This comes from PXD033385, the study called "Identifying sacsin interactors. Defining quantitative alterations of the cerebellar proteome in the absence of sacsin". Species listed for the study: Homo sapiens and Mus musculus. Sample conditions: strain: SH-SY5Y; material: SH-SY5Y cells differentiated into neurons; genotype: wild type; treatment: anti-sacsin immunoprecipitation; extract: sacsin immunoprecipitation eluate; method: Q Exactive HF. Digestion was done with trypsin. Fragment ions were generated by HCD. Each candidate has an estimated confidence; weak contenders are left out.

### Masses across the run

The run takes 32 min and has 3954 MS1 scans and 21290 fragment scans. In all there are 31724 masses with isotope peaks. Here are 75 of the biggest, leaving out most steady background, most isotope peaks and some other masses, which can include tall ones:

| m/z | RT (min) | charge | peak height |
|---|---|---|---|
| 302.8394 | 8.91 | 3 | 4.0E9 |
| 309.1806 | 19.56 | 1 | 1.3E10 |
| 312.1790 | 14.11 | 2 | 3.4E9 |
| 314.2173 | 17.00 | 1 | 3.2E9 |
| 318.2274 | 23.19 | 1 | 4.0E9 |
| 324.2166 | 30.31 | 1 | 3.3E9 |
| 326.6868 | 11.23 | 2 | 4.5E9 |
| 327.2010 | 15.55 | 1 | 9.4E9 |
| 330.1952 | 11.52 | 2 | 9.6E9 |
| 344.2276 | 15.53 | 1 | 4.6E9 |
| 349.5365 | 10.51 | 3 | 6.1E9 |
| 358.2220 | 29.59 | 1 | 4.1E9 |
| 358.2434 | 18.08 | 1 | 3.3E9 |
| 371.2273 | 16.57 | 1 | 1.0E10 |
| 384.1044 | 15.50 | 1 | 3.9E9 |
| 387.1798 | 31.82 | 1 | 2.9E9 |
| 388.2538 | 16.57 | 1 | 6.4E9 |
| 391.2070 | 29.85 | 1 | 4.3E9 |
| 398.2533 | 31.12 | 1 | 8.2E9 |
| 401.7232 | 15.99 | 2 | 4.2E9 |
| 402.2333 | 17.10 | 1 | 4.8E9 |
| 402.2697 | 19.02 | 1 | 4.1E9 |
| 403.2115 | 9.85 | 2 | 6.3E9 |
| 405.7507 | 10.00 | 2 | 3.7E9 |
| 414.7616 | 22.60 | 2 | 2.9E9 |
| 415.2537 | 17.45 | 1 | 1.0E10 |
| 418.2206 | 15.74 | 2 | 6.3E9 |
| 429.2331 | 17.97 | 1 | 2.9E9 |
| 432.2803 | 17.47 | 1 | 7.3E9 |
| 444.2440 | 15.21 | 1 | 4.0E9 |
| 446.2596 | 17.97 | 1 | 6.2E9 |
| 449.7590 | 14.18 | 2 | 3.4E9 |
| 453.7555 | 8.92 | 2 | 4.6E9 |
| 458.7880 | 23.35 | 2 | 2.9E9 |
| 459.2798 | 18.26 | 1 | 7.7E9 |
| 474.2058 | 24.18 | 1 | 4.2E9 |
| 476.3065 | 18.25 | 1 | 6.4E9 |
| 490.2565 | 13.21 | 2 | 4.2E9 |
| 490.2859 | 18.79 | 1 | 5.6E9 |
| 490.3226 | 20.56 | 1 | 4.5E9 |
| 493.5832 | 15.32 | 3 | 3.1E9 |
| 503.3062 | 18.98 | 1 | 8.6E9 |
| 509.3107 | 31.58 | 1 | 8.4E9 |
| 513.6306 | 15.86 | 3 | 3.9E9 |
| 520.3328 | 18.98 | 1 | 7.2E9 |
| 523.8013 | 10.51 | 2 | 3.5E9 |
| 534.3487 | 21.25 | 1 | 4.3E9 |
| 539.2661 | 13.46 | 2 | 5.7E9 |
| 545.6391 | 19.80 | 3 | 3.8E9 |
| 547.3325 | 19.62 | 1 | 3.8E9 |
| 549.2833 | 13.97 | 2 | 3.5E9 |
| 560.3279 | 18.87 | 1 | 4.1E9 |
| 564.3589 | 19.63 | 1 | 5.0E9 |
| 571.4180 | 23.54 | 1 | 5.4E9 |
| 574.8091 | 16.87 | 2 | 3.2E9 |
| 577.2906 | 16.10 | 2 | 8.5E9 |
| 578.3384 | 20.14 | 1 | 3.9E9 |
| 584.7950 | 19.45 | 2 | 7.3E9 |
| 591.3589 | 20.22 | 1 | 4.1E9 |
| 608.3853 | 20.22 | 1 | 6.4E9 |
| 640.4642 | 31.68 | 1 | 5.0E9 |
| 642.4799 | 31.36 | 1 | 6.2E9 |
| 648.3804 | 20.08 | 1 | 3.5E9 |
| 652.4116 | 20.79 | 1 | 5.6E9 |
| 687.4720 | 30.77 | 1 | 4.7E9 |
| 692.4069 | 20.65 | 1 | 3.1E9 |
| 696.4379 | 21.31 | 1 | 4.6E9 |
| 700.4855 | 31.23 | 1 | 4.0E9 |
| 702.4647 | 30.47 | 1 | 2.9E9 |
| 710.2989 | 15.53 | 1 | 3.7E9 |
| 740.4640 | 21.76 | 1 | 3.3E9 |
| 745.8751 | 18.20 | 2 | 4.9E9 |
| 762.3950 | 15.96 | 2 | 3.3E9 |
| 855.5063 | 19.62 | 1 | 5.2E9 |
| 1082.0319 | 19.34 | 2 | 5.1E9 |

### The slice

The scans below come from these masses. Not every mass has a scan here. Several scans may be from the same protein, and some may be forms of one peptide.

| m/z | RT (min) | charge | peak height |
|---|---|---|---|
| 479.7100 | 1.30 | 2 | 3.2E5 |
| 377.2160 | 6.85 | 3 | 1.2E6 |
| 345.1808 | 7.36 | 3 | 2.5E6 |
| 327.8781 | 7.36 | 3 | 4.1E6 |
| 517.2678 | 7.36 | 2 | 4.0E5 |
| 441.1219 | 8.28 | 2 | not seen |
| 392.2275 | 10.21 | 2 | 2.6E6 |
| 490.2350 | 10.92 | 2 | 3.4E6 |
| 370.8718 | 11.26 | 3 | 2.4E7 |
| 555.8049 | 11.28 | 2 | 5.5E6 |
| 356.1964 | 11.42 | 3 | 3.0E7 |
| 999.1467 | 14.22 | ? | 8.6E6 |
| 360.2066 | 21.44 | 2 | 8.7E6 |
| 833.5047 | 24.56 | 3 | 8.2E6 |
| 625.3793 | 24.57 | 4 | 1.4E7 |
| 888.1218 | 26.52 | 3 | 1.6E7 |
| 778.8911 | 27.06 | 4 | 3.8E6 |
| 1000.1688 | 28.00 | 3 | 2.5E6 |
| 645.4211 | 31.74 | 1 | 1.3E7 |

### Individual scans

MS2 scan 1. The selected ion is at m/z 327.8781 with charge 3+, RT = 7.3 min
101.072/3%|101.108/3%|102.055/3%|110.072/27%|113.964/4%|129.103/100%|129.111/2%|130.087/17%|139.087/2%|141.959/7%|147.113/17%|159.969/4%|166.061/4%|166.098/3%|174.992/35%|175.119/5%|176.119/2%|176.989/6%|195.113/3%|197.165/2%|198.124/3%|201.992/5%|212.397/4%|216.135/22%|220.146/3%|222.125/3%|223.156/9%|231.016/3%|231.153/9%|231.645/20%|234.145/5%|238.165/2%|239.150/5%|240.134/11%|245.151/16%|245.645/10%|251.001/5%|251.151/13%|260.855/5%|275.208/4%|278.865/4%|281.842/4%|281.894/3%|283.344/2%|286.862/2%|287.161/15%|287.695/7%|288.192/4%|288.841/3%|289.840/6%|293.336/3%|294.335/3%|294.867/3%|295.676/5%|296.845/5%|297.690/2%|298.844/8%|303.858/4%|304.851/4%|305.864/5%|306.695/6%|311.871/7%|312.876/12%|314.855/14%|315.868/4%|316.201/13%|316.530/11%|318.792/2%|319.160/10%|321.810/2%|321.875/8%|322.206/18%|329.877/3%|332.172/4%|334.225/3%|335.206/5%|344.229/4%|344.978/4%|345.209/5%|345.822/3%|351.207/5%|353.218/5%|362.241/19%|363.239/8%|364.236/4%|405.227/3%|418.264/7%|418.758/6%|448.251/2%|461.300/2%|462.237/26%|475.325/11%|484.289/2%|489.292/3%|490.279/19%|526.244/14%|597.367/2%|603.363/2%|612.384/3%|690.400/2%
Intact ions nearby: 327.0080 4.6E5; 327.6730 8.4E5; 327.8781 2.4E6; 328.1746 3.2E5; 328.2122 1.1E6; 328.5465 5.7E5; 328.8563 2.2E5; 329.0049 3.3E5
Interpretation: QKIHISKK (confidence 99%)
From: Large ribosomal subunit protein uL16 (RPL10, P27635) (or a close relative)
Peaks accounted for:
101.072 a1
101.108 immonium K
110.072 immonium H
129.103 y1-H2O
130.087 y1-NH3
147.113 y1
238.165 y4++
239.150 b2-H2O
240.134 b2-NH3
245.151 b4-H2O++
245.645 b4-NH3++
275.208 y2
297.690 y5-H2O++
306.695 y5++
321.875 prec-H2O+++
322.206 prec-NH3+++
344.229 y3-H2O
353.218 b3-NH3
362.241 y3
363.239 y6++
364.236 internal IHI
418.264 b7++
475.325 y4
489.292 b4-H2O
490.279 b4-NH3
603.363 b5-NH3
612.384 y5
690.400 b6-NH3

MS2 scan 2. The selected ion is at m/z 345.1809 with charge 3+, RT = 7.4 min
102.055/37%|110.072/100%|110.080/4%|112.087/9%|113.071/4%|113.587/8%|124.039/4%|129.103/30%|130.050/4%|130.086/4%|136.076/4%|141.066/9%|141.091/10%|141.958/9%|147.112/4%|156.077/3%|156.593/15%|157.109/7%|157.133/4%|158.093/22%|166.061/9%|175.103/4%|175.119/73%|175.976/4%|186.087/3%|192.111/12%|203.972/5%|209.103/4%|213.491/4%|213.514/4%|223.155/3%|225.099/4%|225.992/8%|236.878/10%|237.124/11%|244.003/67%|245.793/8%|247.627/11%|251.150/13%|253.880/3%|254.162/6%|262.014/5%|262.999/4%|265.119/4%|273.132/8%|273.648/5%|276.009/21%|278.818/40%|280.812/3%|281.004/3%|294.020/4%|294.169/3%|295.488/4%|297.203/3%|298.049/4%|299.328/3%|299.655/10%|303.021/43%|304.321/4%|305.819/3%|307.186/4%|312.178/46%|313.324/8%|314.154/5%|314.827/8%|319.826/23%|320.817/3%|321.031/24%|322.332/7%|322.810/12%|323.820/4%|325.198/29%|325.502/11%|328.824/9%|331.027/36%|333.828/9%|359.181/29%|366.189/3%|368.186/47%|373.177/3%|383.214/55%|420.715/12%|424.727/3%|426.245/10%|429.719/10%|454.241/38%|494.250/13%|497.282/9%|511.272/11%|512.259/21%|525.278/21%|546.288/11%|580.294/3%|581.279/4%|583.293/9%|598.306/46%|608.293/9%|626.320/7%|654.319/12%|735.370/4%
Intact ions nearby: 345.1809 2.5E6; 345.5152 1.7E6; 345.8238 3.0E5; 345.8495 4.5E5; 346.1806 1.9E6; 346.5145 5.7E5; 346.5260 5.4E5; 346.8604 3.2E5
Interpretation: NALHSQAHR (confidence 99%)
From: Retrotransposon-like protein 1 (RTL1, A6NKG5)
Peaks accounted for:
110.072 immonium H
112.087 immonium R-NH3
156.593 y2++
157.109 y1-H2O
158.093 a2
175.119 y1
186.087 b2
192.111 y3++
245.793 y6+++
247.627 y4-NH3++
294.169 y2-H2O
299.655 y5++
312.178 y2
359.181 y6-H2O++
366.189 y3-NH3
368.186 y6++
383.214 y3
424.727 y7++
494.250 y4-NH3
511.272 y4
580.294 y5-H2O
581.279 y5-NH3
598.306 y5
735.370 y6
Looks chimeric with: RPAEAEAHR (3+, m/z 346.18): b2 254.162, b3 325.198, b4 454.241, y4 512.259, b5 525.278, y5 583.293, b6 654.319

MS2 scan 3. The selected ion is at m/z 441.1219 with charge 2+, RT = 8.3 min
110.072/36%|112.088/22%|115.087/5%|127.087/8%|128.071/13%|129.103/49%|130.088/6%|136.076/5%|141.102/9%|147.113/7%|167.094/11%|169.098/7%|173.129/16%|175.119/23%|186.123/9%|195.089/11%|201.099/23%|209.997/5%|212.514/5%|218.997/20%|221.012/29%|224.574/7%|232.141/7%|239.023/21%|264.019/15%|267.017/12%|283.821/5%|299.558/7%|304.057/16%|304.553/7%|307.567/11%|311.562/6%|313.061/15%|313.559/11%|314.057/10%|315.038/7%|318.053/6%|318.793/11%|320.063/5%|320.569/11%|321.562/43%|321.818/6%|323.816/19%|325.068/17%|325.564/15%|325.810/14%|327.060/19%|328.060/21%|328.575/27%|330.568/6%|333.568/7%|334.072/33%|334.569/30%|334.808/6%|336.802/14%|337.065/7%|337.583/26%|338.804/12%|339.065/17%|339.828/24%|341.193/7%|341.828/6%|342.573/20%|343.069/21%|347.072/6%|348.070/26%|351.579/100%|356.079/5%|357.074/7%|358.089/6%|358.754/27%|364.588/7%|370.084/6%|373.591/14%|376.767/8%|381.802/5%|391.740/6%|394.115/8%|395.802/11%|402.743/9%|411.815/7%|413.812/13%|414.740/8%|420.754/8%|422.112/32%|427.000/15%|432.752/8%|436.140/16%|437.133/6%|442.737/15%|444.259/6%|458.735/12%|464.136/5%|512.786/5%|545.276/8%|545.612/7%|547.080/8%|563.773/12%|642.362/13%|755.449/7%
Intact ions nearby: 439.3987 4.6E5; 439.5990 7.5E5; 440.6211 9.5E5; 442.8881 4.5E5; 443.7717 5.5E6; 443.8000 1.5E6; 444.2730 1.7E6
Interpretation: none found

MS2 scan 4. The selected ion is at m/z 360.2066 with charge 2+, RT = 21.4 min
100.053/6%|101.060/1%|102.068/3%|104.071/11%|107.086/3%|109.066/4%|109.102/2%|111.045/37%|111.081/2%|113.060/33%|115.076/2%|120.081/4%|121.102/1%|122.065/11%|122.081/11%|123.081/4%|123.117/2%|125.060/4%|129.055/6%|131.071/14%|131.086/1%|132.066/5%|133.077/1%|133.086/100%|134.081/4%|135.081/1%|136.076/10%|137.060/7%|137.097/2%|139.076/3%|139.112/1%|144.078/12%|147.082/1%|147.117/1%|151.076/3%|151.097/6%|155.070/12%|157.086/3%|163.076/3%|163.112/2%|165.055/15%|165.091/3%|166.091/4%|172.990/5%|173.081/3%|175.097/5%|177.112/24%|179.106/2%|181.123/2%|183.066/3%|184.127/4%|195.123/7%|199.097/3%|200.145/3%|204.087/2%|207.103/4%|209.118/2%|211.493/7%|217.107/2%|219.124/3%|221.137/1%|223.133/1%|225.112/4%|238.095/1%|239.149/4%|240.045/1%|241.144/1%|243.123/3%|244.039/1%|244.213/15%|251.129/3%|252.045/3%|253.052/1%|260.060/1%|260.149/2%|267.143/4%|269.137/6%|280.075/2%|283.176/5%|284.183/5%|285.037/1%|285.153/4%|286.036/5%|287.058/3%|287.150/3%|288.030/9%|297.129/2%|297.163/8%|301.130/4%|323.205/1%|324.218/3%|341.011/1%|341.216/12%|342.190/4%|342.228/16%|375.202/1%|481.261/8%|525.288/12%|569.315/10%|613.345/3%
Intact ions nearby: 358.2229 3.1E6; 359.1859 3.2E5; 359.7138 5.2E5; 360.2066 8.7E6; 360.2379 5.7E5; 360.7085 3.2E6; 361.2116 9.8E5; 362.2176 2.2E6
Interpretation: not identified

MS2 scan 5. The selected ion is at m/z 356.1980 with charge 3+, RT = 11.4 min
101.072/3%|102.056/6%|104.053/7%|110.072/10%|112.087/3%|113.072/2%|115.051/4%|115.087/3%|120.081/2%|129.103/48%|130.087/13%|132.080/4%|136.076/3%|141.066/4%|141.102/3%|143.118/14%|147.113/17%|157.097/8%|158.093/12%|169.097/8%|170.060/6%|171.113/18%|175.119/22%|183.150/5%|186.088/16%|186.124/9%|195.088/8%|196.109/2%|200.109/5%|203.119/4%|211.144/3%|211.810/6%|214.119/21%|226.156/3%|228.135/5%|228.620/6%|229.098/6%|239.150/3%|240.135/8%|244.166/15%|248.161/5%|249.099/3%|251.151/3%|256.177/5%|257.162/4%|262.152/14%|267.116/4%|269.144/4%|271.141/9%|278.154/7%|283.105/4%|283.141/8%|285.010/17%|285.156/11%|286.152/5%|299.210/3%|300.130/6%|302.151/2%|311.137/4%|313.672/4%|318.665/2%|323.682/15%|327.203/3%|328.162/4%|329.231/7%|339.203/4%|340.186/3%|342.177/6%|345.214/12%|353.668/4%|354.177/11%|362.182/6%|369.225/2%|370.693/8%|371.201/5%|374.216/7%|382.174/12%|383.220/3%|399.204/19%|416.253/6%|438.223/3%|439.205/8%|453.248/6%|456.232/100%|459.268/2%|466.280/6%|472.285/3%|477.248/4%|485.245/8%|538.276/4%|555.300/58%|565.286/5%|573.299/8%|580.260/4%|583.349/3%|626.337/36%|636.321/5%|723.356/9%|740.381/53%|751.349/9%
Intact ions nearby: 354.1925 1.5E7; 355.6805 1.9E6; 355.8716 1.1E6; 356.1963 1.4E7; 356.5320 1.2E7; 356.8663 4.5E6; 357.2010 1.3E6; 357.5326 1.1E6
Interpretation: LGGVNAVGHSR (confidence 99%)
From: Kinesin-like protein KIF7 (KIF7, Q2M1P5)
Peaks accounted for:
110.072 immonium H
112.087 immonium R-NH3
115.051 internal GG
129.103 internal GV-CO
143.118 a2
157.097 internal GV
158.093 y1-NH3
171.113 b2
175.119 y1
186.088 internal NA
186.124 internal VN-CO
195.088 internal GH
200.109 y3++
214.119 internal VN
228.135 b3
228.620 y4++
262.152 y2
271.141 internal GVN
278.154 y5++
285.156 internal VNA
299.210 a4
313.672 y6++
327.203 b4
328.162 internal GGVN
342.177 internal GVNA
362.182 y7-NH3++
370.693 y7++
438.223 y4-H2O
439.205 y4-NH3
456.232 y4
477.248 y10++
538.276 y5-NH3
555.300 y5
626.337 y6
723.356 y7-NH3
740.381 y7

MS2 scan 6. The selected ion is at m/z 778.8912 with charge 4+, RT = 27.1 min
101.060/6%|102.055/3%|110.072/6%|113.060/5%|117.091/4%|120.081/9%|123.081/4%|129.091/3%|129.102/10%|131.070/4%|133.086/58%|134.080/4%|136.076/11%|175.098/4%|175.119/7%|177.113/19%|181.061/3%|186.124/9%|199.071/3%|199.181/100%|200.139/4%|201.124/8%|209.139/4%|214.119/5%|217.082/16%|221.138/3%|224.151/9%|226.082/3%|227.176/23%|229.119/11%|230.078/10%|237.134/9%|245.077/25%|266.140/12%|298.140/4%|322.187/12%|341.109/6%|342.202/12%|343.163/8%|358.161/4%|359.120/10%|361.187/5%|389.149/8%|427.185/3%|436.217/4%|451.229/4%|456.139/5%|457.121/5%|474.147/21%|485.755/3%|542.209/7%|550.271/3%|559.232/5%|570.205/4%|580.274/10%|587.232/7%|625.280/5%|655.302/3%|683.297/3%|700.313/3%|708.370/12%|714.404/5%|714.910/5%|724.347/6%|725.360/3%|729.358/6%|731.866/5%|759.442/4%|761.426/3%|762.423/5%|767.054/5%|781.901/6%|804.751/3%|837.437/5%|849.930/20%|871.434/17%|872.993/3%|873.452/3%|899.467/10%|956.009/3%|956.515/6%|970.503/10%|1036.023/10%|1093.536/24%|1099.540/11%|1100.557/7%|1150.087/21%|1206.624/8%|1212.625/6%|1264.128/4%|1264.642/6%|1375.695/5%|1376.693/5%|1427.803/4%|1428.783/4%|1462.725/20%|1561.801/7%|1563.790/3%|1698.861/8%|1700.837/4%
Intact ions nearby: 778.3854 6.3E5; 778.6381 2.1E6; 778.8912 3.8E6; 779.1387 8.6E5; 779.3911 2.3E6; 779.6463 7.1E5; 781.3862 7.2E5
Interpretation: LIDENDLLDC[Carbamidomethyl]LVHVSYLEVYKEEFR isolated at M+1 (confidence 99%)
From: Kinesin-like protein KIF7 (KIF7, Q2M1P5)
Peaks accounted for:
102.055 immonium E
110.072 immonium H
120.081 immonium F
136.076 immonium Y
175.119 y1
199.181 a2
201.124 internal ID-CO
209.139 internal VH-CO
217.082 internal DE-CO
227.176 b2
229.119 internal ID
230.078 internal ND
237.134 internal VH
245.077 internal DE
322.187 y2
341.109 internal DEN-H2O
342.202 b3
343.163 internal NDL
358.161 internal IDE
359.120 internal DEN
389.149 internal LDC[Carbamidomethyl]
436.217 y6++
451.229 y3
474.147 internal DEND
485.755 y7++
550.271 y8++
580.274 y4
683.297 b6-NH3
700.313 b6
708.370 y5
729.358 y17+++
731.866 y11++
767.054 y18+++
804.751 y19+++
849.930 y13++
871.434 y6
899.467 y14++
956.009 y15++
956.515 y15++ 13C
970.503 y7
1036.023 y16++
1093.536 y17++
1099.540 y8
1150.087 y18++
1206.624 y19++
1212.625 y9
1264.128 y20++
1375.695 y10
1376.693 y10 13C
1462.725 y11
1561.801 y12
1698.861 y13

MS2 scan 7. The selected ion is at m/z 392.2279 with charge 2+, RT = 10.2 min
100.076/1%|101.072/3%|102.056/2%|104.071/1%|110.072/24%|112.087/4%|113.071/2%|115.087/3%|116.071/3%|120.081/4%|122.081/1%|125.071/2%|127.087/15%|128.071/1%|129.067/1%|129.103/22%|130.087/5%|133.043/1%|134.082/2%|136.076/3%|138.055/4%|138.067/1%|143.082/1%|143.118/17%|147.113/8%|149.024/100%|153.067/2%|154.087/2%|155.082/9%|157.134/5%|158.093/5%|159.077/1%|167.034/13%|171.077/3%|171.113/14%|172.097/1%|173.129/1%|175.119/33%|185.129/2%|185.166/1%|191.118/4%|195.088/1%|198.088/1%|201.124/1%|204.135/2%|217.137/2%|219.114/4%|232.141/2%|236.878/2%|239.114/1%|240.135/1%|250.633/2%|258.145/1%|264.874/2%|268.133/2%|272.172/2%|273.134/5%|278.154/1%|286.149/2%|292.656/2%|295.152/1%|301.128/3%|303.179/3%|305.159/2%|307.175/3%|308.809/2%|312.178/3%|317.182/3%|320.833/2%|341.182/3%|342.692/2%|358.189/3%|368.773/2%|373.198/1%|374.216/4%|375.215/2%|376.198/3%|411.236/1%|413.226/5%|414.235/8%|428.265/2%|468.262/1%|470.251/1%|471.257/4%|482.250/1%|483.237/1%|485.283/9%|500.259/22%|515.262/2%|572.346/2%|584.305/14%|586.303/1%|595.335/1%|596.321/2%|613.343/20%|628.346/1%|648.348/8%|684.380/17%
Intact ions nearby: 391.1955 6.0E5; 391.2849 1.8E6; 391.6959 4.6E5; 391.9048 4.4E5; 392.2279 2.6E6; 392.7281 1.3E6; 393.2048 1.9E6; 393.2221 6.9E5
Interpretation: VALSTHR (confidence 99%)
From: Phosphorylase b kinase gamma catalytic chain, liver/testis isoform (PHKG2, P15735)
Peaks accounted for:
110.072 immonium H
112.087 immonium R-NH3
143.118 a2
158.093 y1-NH3
171.113 b2
175.119 y1
250.633 y4++
295.152 y2-NH3
307.175 y5++
312.178 y2
342.692 y6++
413.226 y3
482.250 y4-H2O
500.259 y4
595.335 y5-H2O
596.321 y5-NH3
613.343 y5
684.380 y6

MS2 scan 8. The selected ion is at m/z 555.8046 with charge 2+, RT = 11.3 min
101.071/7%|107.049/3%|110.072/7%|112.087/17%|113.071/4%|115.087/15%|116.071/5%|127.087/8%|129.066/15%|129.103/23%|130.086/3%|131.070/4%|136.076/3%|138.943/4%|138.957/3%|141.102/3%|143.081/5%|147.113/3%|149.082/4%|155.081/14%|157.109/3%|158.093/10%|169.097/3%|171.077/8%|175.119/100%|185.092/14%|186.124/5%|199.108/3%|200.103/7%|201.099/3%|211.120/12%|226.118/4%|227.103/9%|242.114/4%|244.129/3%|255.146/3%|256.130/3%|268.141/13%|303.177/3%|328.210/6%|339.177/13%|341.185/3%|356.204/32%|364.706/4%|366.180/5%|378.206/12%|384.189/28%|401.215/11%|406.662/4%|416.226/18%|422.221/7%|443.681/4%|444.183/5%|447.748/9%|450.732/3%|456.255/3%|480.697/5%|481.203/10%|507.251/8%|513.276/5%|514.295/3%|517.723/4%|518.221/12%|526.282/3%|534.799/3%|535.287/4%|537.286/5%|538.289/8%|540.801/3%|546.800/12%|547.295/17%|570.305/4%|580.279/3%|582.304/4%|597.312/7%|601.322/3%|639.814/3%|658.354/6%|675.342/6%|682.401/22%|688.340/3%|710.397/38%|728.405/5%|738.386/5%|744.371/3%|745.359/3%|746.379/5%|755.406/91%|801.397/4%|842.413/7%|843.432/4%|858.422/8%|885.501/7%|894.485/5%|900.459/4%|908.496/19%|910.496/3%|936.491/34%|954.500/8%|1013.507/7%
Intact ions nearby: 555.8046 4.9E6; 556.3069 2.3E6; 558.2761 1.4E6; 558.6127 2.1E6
Interpretation: AGARPGSLPER (confidence 99%)
From: Kinesin-like protein KIF7 (KIF7, Q2M1P5)
Peaks accounted for:
101.071 a2
112.087 immonium R-NH3
127.087 internal PG-CO
129.066 b2
155.081 internal PG
157.109 y1-H2O
158.093 y1-NH3
175.119 y1
199.108 internal PE-CO
200.103 b3
227.103 internal PE
242.114 internal PGS
328.210 a4
339.177 b4-NH3
356.204 b4
378.206 y7++
384.189 y3-NH3
401.215 y3
447.748 y8-NH3++
456.255 y8++
514.295 y4
546.800 prec-H2O++
547.295 prec-NH3++
580.279 b7-NH3
597.312 b7
658.354 y6
682.401 a8
710.397 b8
738.386 y7-NH3
755.406 y7
894.485 y8-NH3
908.496 a10
936.491 b10

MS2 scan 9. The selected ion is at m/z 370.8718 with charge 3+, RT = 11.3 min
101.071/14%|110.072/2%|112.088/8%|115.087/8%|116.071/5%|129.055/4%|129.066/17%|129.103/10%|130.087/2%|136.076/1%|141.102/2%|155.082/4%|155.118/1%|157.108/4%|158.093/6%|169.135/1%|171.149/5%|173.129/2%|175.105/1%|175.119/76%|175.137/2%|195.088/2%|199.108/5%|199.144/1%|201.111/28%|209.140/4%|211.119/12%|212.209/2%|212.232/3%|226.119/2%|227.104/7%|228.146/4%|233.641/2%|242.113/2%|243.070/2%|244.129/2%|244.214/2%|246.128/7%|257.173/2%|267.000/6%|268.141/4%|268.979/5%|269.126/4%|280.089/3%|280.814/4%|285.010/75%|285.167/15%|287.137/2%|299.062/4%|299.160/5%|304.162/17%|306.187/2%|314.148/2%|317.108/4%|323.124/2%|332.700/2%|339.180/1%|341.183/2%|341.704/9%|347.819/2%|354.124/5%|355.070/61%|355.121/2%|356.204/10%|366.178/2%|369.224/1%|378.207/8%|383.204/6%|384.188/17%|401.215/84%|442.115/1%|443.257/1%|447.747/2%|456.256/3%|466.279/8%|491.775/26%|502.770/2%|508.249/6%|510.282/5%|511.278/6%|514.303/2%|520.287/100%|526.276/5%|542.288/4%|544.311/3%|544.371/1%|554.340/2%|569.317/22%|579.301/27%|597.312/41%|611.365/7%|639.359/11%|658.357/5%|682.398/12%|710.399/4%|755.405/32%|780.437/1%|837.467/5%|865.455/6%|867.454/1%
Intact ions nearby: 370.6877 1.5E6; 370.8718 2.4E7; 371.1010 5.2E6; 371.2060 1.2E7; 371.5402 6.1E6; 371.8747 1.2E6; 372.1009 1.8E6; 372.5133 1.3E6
Same neutral mass as scan 8, at another charge and at about the same time. The peaks in common include that scan's b8, y1, y3, y4, y6, y7, y7++ and y8++.
Interpretation: AGARPGSLPER (confidence 99%)
From: Kinesin-like protein KIF7 (KIF7, Q2M1P5)
Peaks accounted for:
101.071 a2
112.088 immonium R-NH3
129.066 b2
155.082 internal PG
157.108 y1-H2O
158.093 y1-NH3
175.119 y1
199.108 internal PE-CO
201.111 y3++
227.104 internal PE
228.146 internal AR
242.113 internal PGS
285.167 internal GAR
287.137 y2-NH3
299.160 b7++
304.162 y2
339.180 b4-NH3
356.204 b4
378.207 y7++
383.204 y3-H2O
384.188 y3-NH3
401.215 y3
447.747 y8-NH3++
456.256 y8++
491.775 y9++
510.282 b6
511.278 y10-H2O++
514.303 y4
520.287 y10++
569.317 a7
579.301 b7-H2O
597.312 b7
658.357 y6
682.398 a8
710.399 b8
755.405 y7

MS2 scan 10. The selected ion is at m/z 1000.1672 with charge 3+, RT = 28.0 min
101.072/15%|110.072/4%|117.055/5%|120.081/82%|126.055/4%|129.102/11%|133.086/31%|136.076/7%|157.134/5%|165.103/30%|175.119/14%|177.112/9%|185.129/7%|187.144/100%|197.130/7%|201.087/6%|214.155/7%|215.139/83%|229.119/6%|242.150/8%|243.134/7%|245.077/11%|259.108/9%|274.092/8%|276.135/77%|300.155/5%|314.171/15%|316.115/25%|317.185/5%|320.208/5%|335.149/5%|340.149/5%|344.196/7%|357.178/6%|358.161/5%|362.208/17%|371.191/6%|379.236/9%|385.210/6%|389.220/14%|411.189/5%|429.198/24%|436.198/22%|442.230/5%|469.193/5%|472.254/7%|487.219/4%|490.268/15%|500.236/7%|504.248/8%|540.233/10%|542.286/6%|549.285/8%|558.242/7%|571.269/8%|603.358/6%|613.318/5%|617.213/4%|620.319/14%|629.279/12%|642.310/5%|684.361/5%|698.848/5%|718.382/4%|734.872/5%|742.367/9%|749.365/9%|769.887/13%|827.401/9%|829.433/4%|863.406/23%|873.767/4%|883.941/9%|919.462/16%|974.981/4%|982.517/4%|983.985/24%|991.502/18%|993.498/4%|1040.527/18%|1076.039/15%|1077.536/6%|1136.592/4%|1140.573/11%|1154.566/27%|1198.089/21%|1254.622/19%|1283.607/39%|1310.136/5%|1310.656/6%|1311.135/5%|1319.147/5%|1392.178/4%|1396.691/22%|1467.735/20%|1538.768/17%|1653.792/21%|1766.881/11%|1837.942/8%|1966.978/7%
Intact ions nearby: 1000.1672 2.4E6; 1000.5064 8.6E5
Interpretation: TLFQLDEAIEALDAAIEYKNEAITC[Carbamidomethyl]R isolated at M+1 (confidence 99%)
From: Kinesin-like protein KIF7 (KIF7, Q2M1P5)
Peaks accounted for:
101.072 immonium Q
120.081 immonium F
136.076 immonium Y
157.134 internal AI-CO
175.119 y1
185.129 internal AI
187.144 a2
197.130 b2-H2O
201.087 internal EA
214.155 internal QL-CO
215.139 b2
229.119 internal LD
242.150 internal QL
243.134 internal IE
245.077 internal DE
276.135 internal FQ
300.155 internal ALD
314.171 internal EAI
316.115 internal DEA
335.149 y2
340.149 internal LDE-H2O
344.196 b3-H2O
357.178 internal QLD
358.161 internal LDE
362.208 b3
371.191 internal ALDA
385.210 internal AIEA
389.220 internal LFQ
429.198 internal LDEA
436.198 y3
472.254 b4-H2O
490.268 b4
504.248 internal FQLD
549.285 y4
603.358 b5
620.319 y5
642.310 y10++
698.848 y11++
718.382 b6
749.365 y6
769.887 y13++
827.401 y14++
863.406 y7
883.941 y15++
919.462 y16++
974.981 y17-H2O++
983.985 y17++
991.502 y8
1040.527 y18++
1076.039 y19++
1140.573 y20++
1154.566 y9
1198.089 y21++
1254.622 y22++
1283.607 y10
1310.136 y23-NH3++
1392.178 y24++
1396.691 y11
1467.735 y12
1538.768 y13
1653.792 y14
1766.881 y15
1837.942 y16
1966.978 y17

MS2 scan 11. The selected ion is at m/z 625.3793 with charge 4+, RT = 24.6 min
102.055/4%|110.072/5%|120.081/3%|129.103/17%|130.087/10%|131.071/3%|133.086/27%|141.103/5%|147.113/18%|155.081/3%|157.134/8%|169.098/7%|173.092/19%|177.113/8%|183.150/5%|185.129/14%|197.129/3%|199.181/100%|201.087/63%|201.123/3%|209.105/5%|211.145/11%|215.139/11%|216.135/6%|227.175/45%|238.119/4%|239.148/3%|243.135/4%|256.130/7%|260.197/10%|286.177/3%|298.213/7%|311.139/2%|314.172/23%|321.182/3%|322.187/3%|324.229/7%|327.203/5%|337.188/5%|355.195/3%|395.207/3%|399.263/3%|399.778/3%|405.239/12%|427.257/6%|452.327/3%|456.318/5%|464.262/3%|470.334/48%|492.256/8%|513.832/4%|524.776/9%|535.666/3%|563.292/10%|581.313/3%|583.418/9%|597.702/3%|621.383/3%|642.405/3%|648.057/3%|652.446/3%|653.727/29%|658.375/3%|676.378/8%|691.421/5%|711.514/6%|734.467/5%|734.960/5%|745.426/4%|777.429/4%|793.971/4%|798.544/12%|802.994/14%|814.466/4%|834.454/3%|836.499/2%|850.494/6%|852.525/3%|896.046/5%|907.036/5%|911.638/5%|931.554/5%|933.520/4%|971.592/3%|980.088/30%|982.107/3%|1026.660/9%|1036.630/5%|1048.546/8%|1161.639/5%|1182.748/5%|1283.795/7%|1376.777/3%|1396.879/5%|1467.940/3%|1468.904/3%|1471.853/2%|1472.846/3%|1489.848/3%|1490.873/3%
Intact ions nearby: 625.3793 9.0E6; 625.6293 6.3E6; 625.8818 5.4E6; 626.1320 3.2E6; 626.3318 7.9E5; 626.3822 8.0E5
Interpretation: LLAELPASVHALTGVDLSKIPLIK (confidence 99%)
From: Flotillin-2 (FLOT2, Q14254)
Peaks accounted for:
102.055 immonium E
110.072 immonium H
129.103 y1-H2O
130.087 y1-NH3
141.103 internal PA-CO
147.113 y1
157.134 internal LA-CO
169.098 internal PA
173.092 internal AE-CO
183.150 internal LP-CO
185.129 internal LA
197.129 internal LT-H2O
199.181 a2
201.087 internal AE
201.123 internal LS
209.105 internal HA
211.145 internal LP
215.139 internal LT
216.135 internal SK
227.175 b2
238.119 internal PAS-H2O
243.135 internal EL
256.130 internal PAS
260.197 y2
286.177 internal ALT
298.213 b3
314.172 internal LAE
322.187 internal HAL
324.229 internal IPL
355.195 internal PASV
395.207 internal ASVH
399.263 a4
399.778 y7++
427.257 b4
452.327 y4-H2O
456.318 y8++
470.334 y4
492.256 internal PASVH
513.832 y9++
535.666 y15+++
563.292 internal PASVHA
583.418 y5
597.702 y17+++
621.383 y18+++
642.405 y12++
653.727 y19+++
691.421 y20+++
711.514 y6
734.467 y14++
798.544 y7
802.994 y15++
852.525 y16++
896.046 y17++
911.638 y8
931.554 y18++
980.088 y19++
1026.660 y9
1036.630 y20++
1182.748 y11
1283.795 y12
1396.879 y13
1472.846 b15

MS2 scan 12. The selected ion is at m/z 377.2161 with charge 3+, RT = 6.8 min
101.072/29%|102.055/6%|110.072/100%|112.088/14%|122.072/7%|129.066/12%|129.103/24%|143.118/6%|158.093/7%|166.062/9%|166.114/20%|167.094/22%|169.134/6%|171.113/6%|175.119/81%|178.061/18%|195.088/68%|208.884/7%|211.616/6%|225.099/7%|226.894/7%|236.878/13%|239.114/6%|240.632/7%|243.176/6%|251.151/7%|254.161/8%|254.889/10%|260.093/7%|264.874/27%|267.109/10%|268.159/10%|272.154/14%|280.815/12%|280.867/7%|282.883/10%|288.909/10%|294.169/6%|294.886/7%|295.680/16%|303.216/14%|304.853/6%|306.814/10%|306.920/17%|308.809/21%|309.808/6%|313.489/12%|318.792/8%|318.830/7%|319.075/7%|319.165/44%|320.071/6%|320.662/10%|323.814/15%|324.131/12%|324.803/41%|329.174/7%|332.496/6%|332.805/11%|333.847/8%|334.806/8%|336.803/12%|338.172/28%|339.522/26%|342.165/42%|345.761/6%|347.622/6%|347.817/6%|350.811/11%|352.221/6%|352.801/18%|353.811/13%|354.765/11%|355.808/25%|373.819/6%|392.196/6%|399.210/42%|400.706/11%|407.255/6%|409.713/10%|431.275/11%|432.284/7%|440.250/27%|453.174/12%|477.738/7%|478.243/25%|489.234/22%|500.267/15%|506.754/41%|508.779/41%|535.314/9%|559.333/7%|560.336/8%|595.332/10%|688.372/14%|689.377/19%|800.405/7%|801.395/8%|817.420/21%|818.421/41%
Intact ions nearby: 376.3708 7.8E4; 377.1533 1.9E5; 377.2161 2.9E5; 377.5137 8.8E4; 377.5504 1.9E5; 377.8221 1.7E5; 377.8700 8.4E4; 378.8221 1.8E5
Interpretation: LHRQPVSHR (confidence 99%)
From: Protein mono-ADP-ribosyltransferase PARP9 (PARP9, Q8IXQ6)
Peaks accounted for:
101.072 immonium Q
110.072 immonium H
112.088 immonium R-NH3
158.093 y1-NH3
175.119 y1
251.151 b2
268.159 b4++
294.169 y2-H2O
339.522 y8+++
399.210 y3
407.255 b3
440.250 y7++
500.267 y8-NH3++
508.779 y8++
535.314 b4
595.332 y5

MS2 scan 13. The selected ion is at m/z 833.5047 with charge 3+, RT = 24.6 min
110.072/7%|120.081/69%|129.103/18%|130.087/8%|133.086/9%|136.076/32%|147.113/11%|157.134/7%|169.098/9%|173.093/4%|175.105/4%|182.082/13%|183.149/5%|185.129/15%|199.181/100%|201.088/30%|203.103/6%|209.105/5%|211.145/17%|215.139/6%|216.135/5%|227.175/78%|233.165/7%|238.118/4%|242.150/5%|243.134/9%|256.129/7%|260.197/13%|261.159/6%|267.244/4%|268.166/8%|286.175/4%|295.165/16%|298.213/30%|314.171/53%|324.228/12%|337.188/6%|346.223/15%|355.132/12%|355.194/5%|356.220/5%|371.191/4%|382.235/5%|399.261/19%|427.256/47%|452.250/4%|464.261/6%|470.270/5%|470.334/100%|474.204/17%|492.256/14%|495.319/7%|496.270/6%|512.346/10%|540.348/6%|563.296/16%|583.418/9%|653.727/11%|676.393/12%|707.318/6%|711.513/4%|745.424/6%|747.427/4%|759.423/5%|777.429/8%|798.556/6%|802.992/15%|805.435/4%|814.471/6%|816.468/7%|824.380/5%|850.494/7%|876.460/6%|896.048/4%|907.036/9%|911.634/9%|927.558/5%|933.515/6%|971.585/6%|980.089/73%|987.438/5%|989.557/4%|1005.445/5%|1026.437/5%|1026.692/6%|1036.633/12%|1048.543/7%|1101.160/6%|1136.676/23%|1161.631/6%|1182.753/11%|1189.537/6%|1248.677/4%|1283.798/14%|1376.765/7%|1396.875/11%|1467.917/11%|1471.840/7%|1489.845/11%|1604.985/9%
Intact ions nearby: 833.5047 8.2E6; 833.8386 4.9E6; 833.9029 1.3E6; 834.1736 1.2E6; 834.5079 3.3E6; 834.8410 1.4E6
The same neutral mass as scan 11, in a different charge state and at about the same time. Shared peaks include scan 11's y8, y11, y12, y13, y15++, y17++, y19++ and y20++.
Interpretation: LLAELPASVHALTGVDLSKIPLIK (confidence 99%)
From: Flotillin-2 (FLOT2, Q14254)
Peaks accounted for:
110.072 immonium H
129.103 y1-H2O
130.087 y1-NH3
147.113 y1
157.134 internal LA-CO
169.098 internal PA
173.093 internal AE-CO
183.149 internal LP-CO
185.129 internal LA
199.181 a2
201.088 internal AE
209.105 internal HA
211.145 internal LP
215.139 internal LT
216.135 internal SK
227.175 b2
238.118 internal PAS-H2O
243.134 internal EL
256.129 internal PAS
260.197 y2
268.166 internal ALT-H2O
286.175 internal ALT
298.213 b3
314.171 internal LAE
324.228 internal IPL
399.261 a4
427.256 b4
470.334 y4
492.256 internal PASVH
512.346 a5
540.348 b5
563.296 internal PASVHA
583.418 y5
711.513 y6
798.556 y7
802.992 y15++
896.048 y17++
911.634 y8
971.585 y19-NH3++
980.089 y19++
1036.633 y20++
1101.160 y21++
1136.676 y22++
1182.753 y11
1283.798 y12
1396.875 y13
1467.917 y14
1604.985 y15

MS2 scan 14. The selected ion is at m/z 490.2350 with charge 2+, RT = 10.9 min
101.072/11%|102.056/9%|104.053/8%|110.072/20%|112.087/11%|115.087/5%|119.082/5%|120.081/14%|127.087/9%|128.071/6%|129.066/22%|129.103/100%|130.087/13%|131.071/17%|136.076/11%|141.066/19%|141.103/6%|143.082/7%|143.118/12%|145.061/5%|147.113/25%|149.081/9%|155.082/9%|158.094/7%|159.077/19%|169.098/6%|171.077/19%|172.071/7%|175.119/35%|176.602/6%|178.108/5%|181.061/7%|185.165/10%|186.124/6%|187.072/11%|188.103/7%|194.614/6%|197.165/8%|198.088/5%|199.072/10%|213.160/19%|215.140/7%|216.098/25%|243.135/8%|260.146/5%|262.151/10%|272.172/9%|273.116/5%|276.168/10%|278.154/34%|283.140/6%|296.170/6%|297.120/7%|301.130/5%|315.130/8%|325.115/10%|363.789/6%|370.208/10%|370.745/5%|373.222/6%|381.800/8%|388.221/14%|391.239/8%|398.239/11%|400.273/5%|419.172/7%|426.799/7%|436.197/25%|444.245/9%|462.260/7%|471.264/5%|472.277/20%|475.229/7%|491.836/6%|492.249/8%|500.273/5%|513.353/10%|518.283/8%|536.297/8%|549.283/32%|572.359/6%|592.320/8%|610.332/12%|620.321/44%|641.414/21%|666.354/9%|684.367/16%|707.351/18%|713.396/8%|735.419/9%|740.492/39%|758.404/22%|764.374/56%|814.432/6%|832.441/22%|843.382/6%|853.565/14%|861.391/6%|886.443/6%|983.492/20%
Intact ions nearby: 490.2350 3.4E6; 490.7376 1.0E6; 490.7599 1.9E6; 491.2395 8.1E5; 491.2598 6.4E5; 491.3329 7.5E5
Interpretation: TNGSALC[Carbamidomethyl]TR (confidence 99%)
From: Protein flightless-1 homolog (FLII, Q13045)
Peaks accounted for:
112.087 immonium R-NH3
158.094 y1-NH3
175.119 y1
188.103 a2
198.088 b2-H2O
199.072 b2-NH3
216.098 b2
273.116 b3
276.168 y2
419.172 y3-NH3
436.197 y3
549.283 y4
620.321 y5
707.351 y6
764.374 y7
861.391 y8-NH3

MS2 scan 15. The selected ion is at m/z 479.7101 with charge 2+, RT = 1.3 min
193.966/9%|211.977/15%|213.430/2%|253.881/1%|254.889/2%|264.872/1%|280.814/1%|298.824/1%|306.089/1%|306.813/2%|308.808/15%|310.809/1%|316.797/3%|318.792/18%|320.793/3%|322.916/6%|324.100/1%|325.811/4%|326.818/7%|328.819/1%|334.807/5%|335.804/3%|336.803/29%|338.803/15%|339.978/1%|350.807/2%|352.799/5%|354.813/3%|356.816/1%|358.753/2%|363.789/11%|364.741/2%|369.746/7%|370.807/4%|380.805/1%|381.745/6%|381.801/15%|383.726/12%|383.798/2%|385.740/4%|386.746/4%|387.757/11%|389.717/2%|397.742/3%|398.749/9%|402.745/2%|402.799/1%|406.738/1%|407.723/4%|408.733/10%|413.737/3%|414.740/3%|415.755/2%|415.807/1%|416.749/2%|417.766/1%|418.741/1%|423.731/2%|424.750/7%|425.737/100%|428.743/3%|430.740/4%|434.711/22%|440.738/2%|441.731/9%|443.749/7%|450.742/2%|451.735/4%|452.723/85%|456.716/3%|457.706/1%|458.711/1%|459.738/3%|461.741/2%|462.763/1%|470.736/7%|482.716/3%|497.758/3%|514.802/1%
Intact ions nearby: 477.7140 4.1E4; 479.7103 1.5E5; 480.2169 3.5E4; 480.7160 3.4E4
Interpretation: not identified

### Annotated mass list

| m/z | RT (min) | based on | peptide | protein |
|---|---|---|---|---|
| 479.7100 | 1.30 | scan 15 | not assigned | - |
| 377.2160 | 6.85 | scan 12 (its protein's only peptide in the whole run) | LHRQPVSHR | PARP9 (rests on one peptide) |
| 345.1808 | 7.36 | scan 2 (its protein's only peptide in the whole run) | NALHSQAHR | RTL1 (rests on one peptide) |
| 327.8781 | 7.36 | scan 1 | QKIHISKK | RPL10 (or a close relative) |
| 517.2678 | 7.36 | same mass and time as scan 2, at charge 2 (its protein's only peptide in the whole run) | NALHSQAHR | RTL1 (rests on one peptide) |
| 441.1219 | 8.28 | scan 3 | not assigned | - |
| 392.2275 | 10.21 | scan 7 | VALSTHR | PHKG2 |
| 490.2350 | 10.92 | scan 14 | TNGSALC[Carbamidomethyl]TR | FLII |
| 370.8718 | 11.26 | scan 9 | AGARPGSLPER | KIF7 |
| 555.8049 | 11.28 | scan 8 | AGARPGSLPER | KIF7 |
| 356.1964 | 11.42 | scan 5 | LGGVNAVGHSR | KIF7 |
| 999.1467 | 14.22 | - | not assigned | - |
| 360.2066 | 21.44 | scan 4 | not assigned | - |
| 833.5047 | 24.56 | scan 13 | LLAELPASVHALTGVDLSKIPLIK | FLOT2 |
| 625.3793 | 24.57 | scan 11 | LLAELPASVHALTGVDLSKIPLIK | FLOT2 |
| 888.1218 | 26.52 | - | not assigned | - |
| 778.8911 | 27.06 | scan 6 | LIDENDLLDC[Carbamidomethyl]LVHVSYLEVYKEEFR isolated at M+1 | KIF7 |
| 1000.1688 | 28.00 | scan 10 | TLFQLDEAIEALDAAIEYKNEAITC[Carbamidomethyl]R isolated at M+1 | KIF7 |
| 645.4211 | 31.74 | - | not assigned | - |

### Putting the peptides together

- Scans 5, 6, 8, 9 and 10: 4 peptides of Kinesin-like protein KIF7 (KIF7, Q2M1P5). These scans cover residues 130-154, 651-661, 1041-1066 and 1211-1221 of its 1343 residues.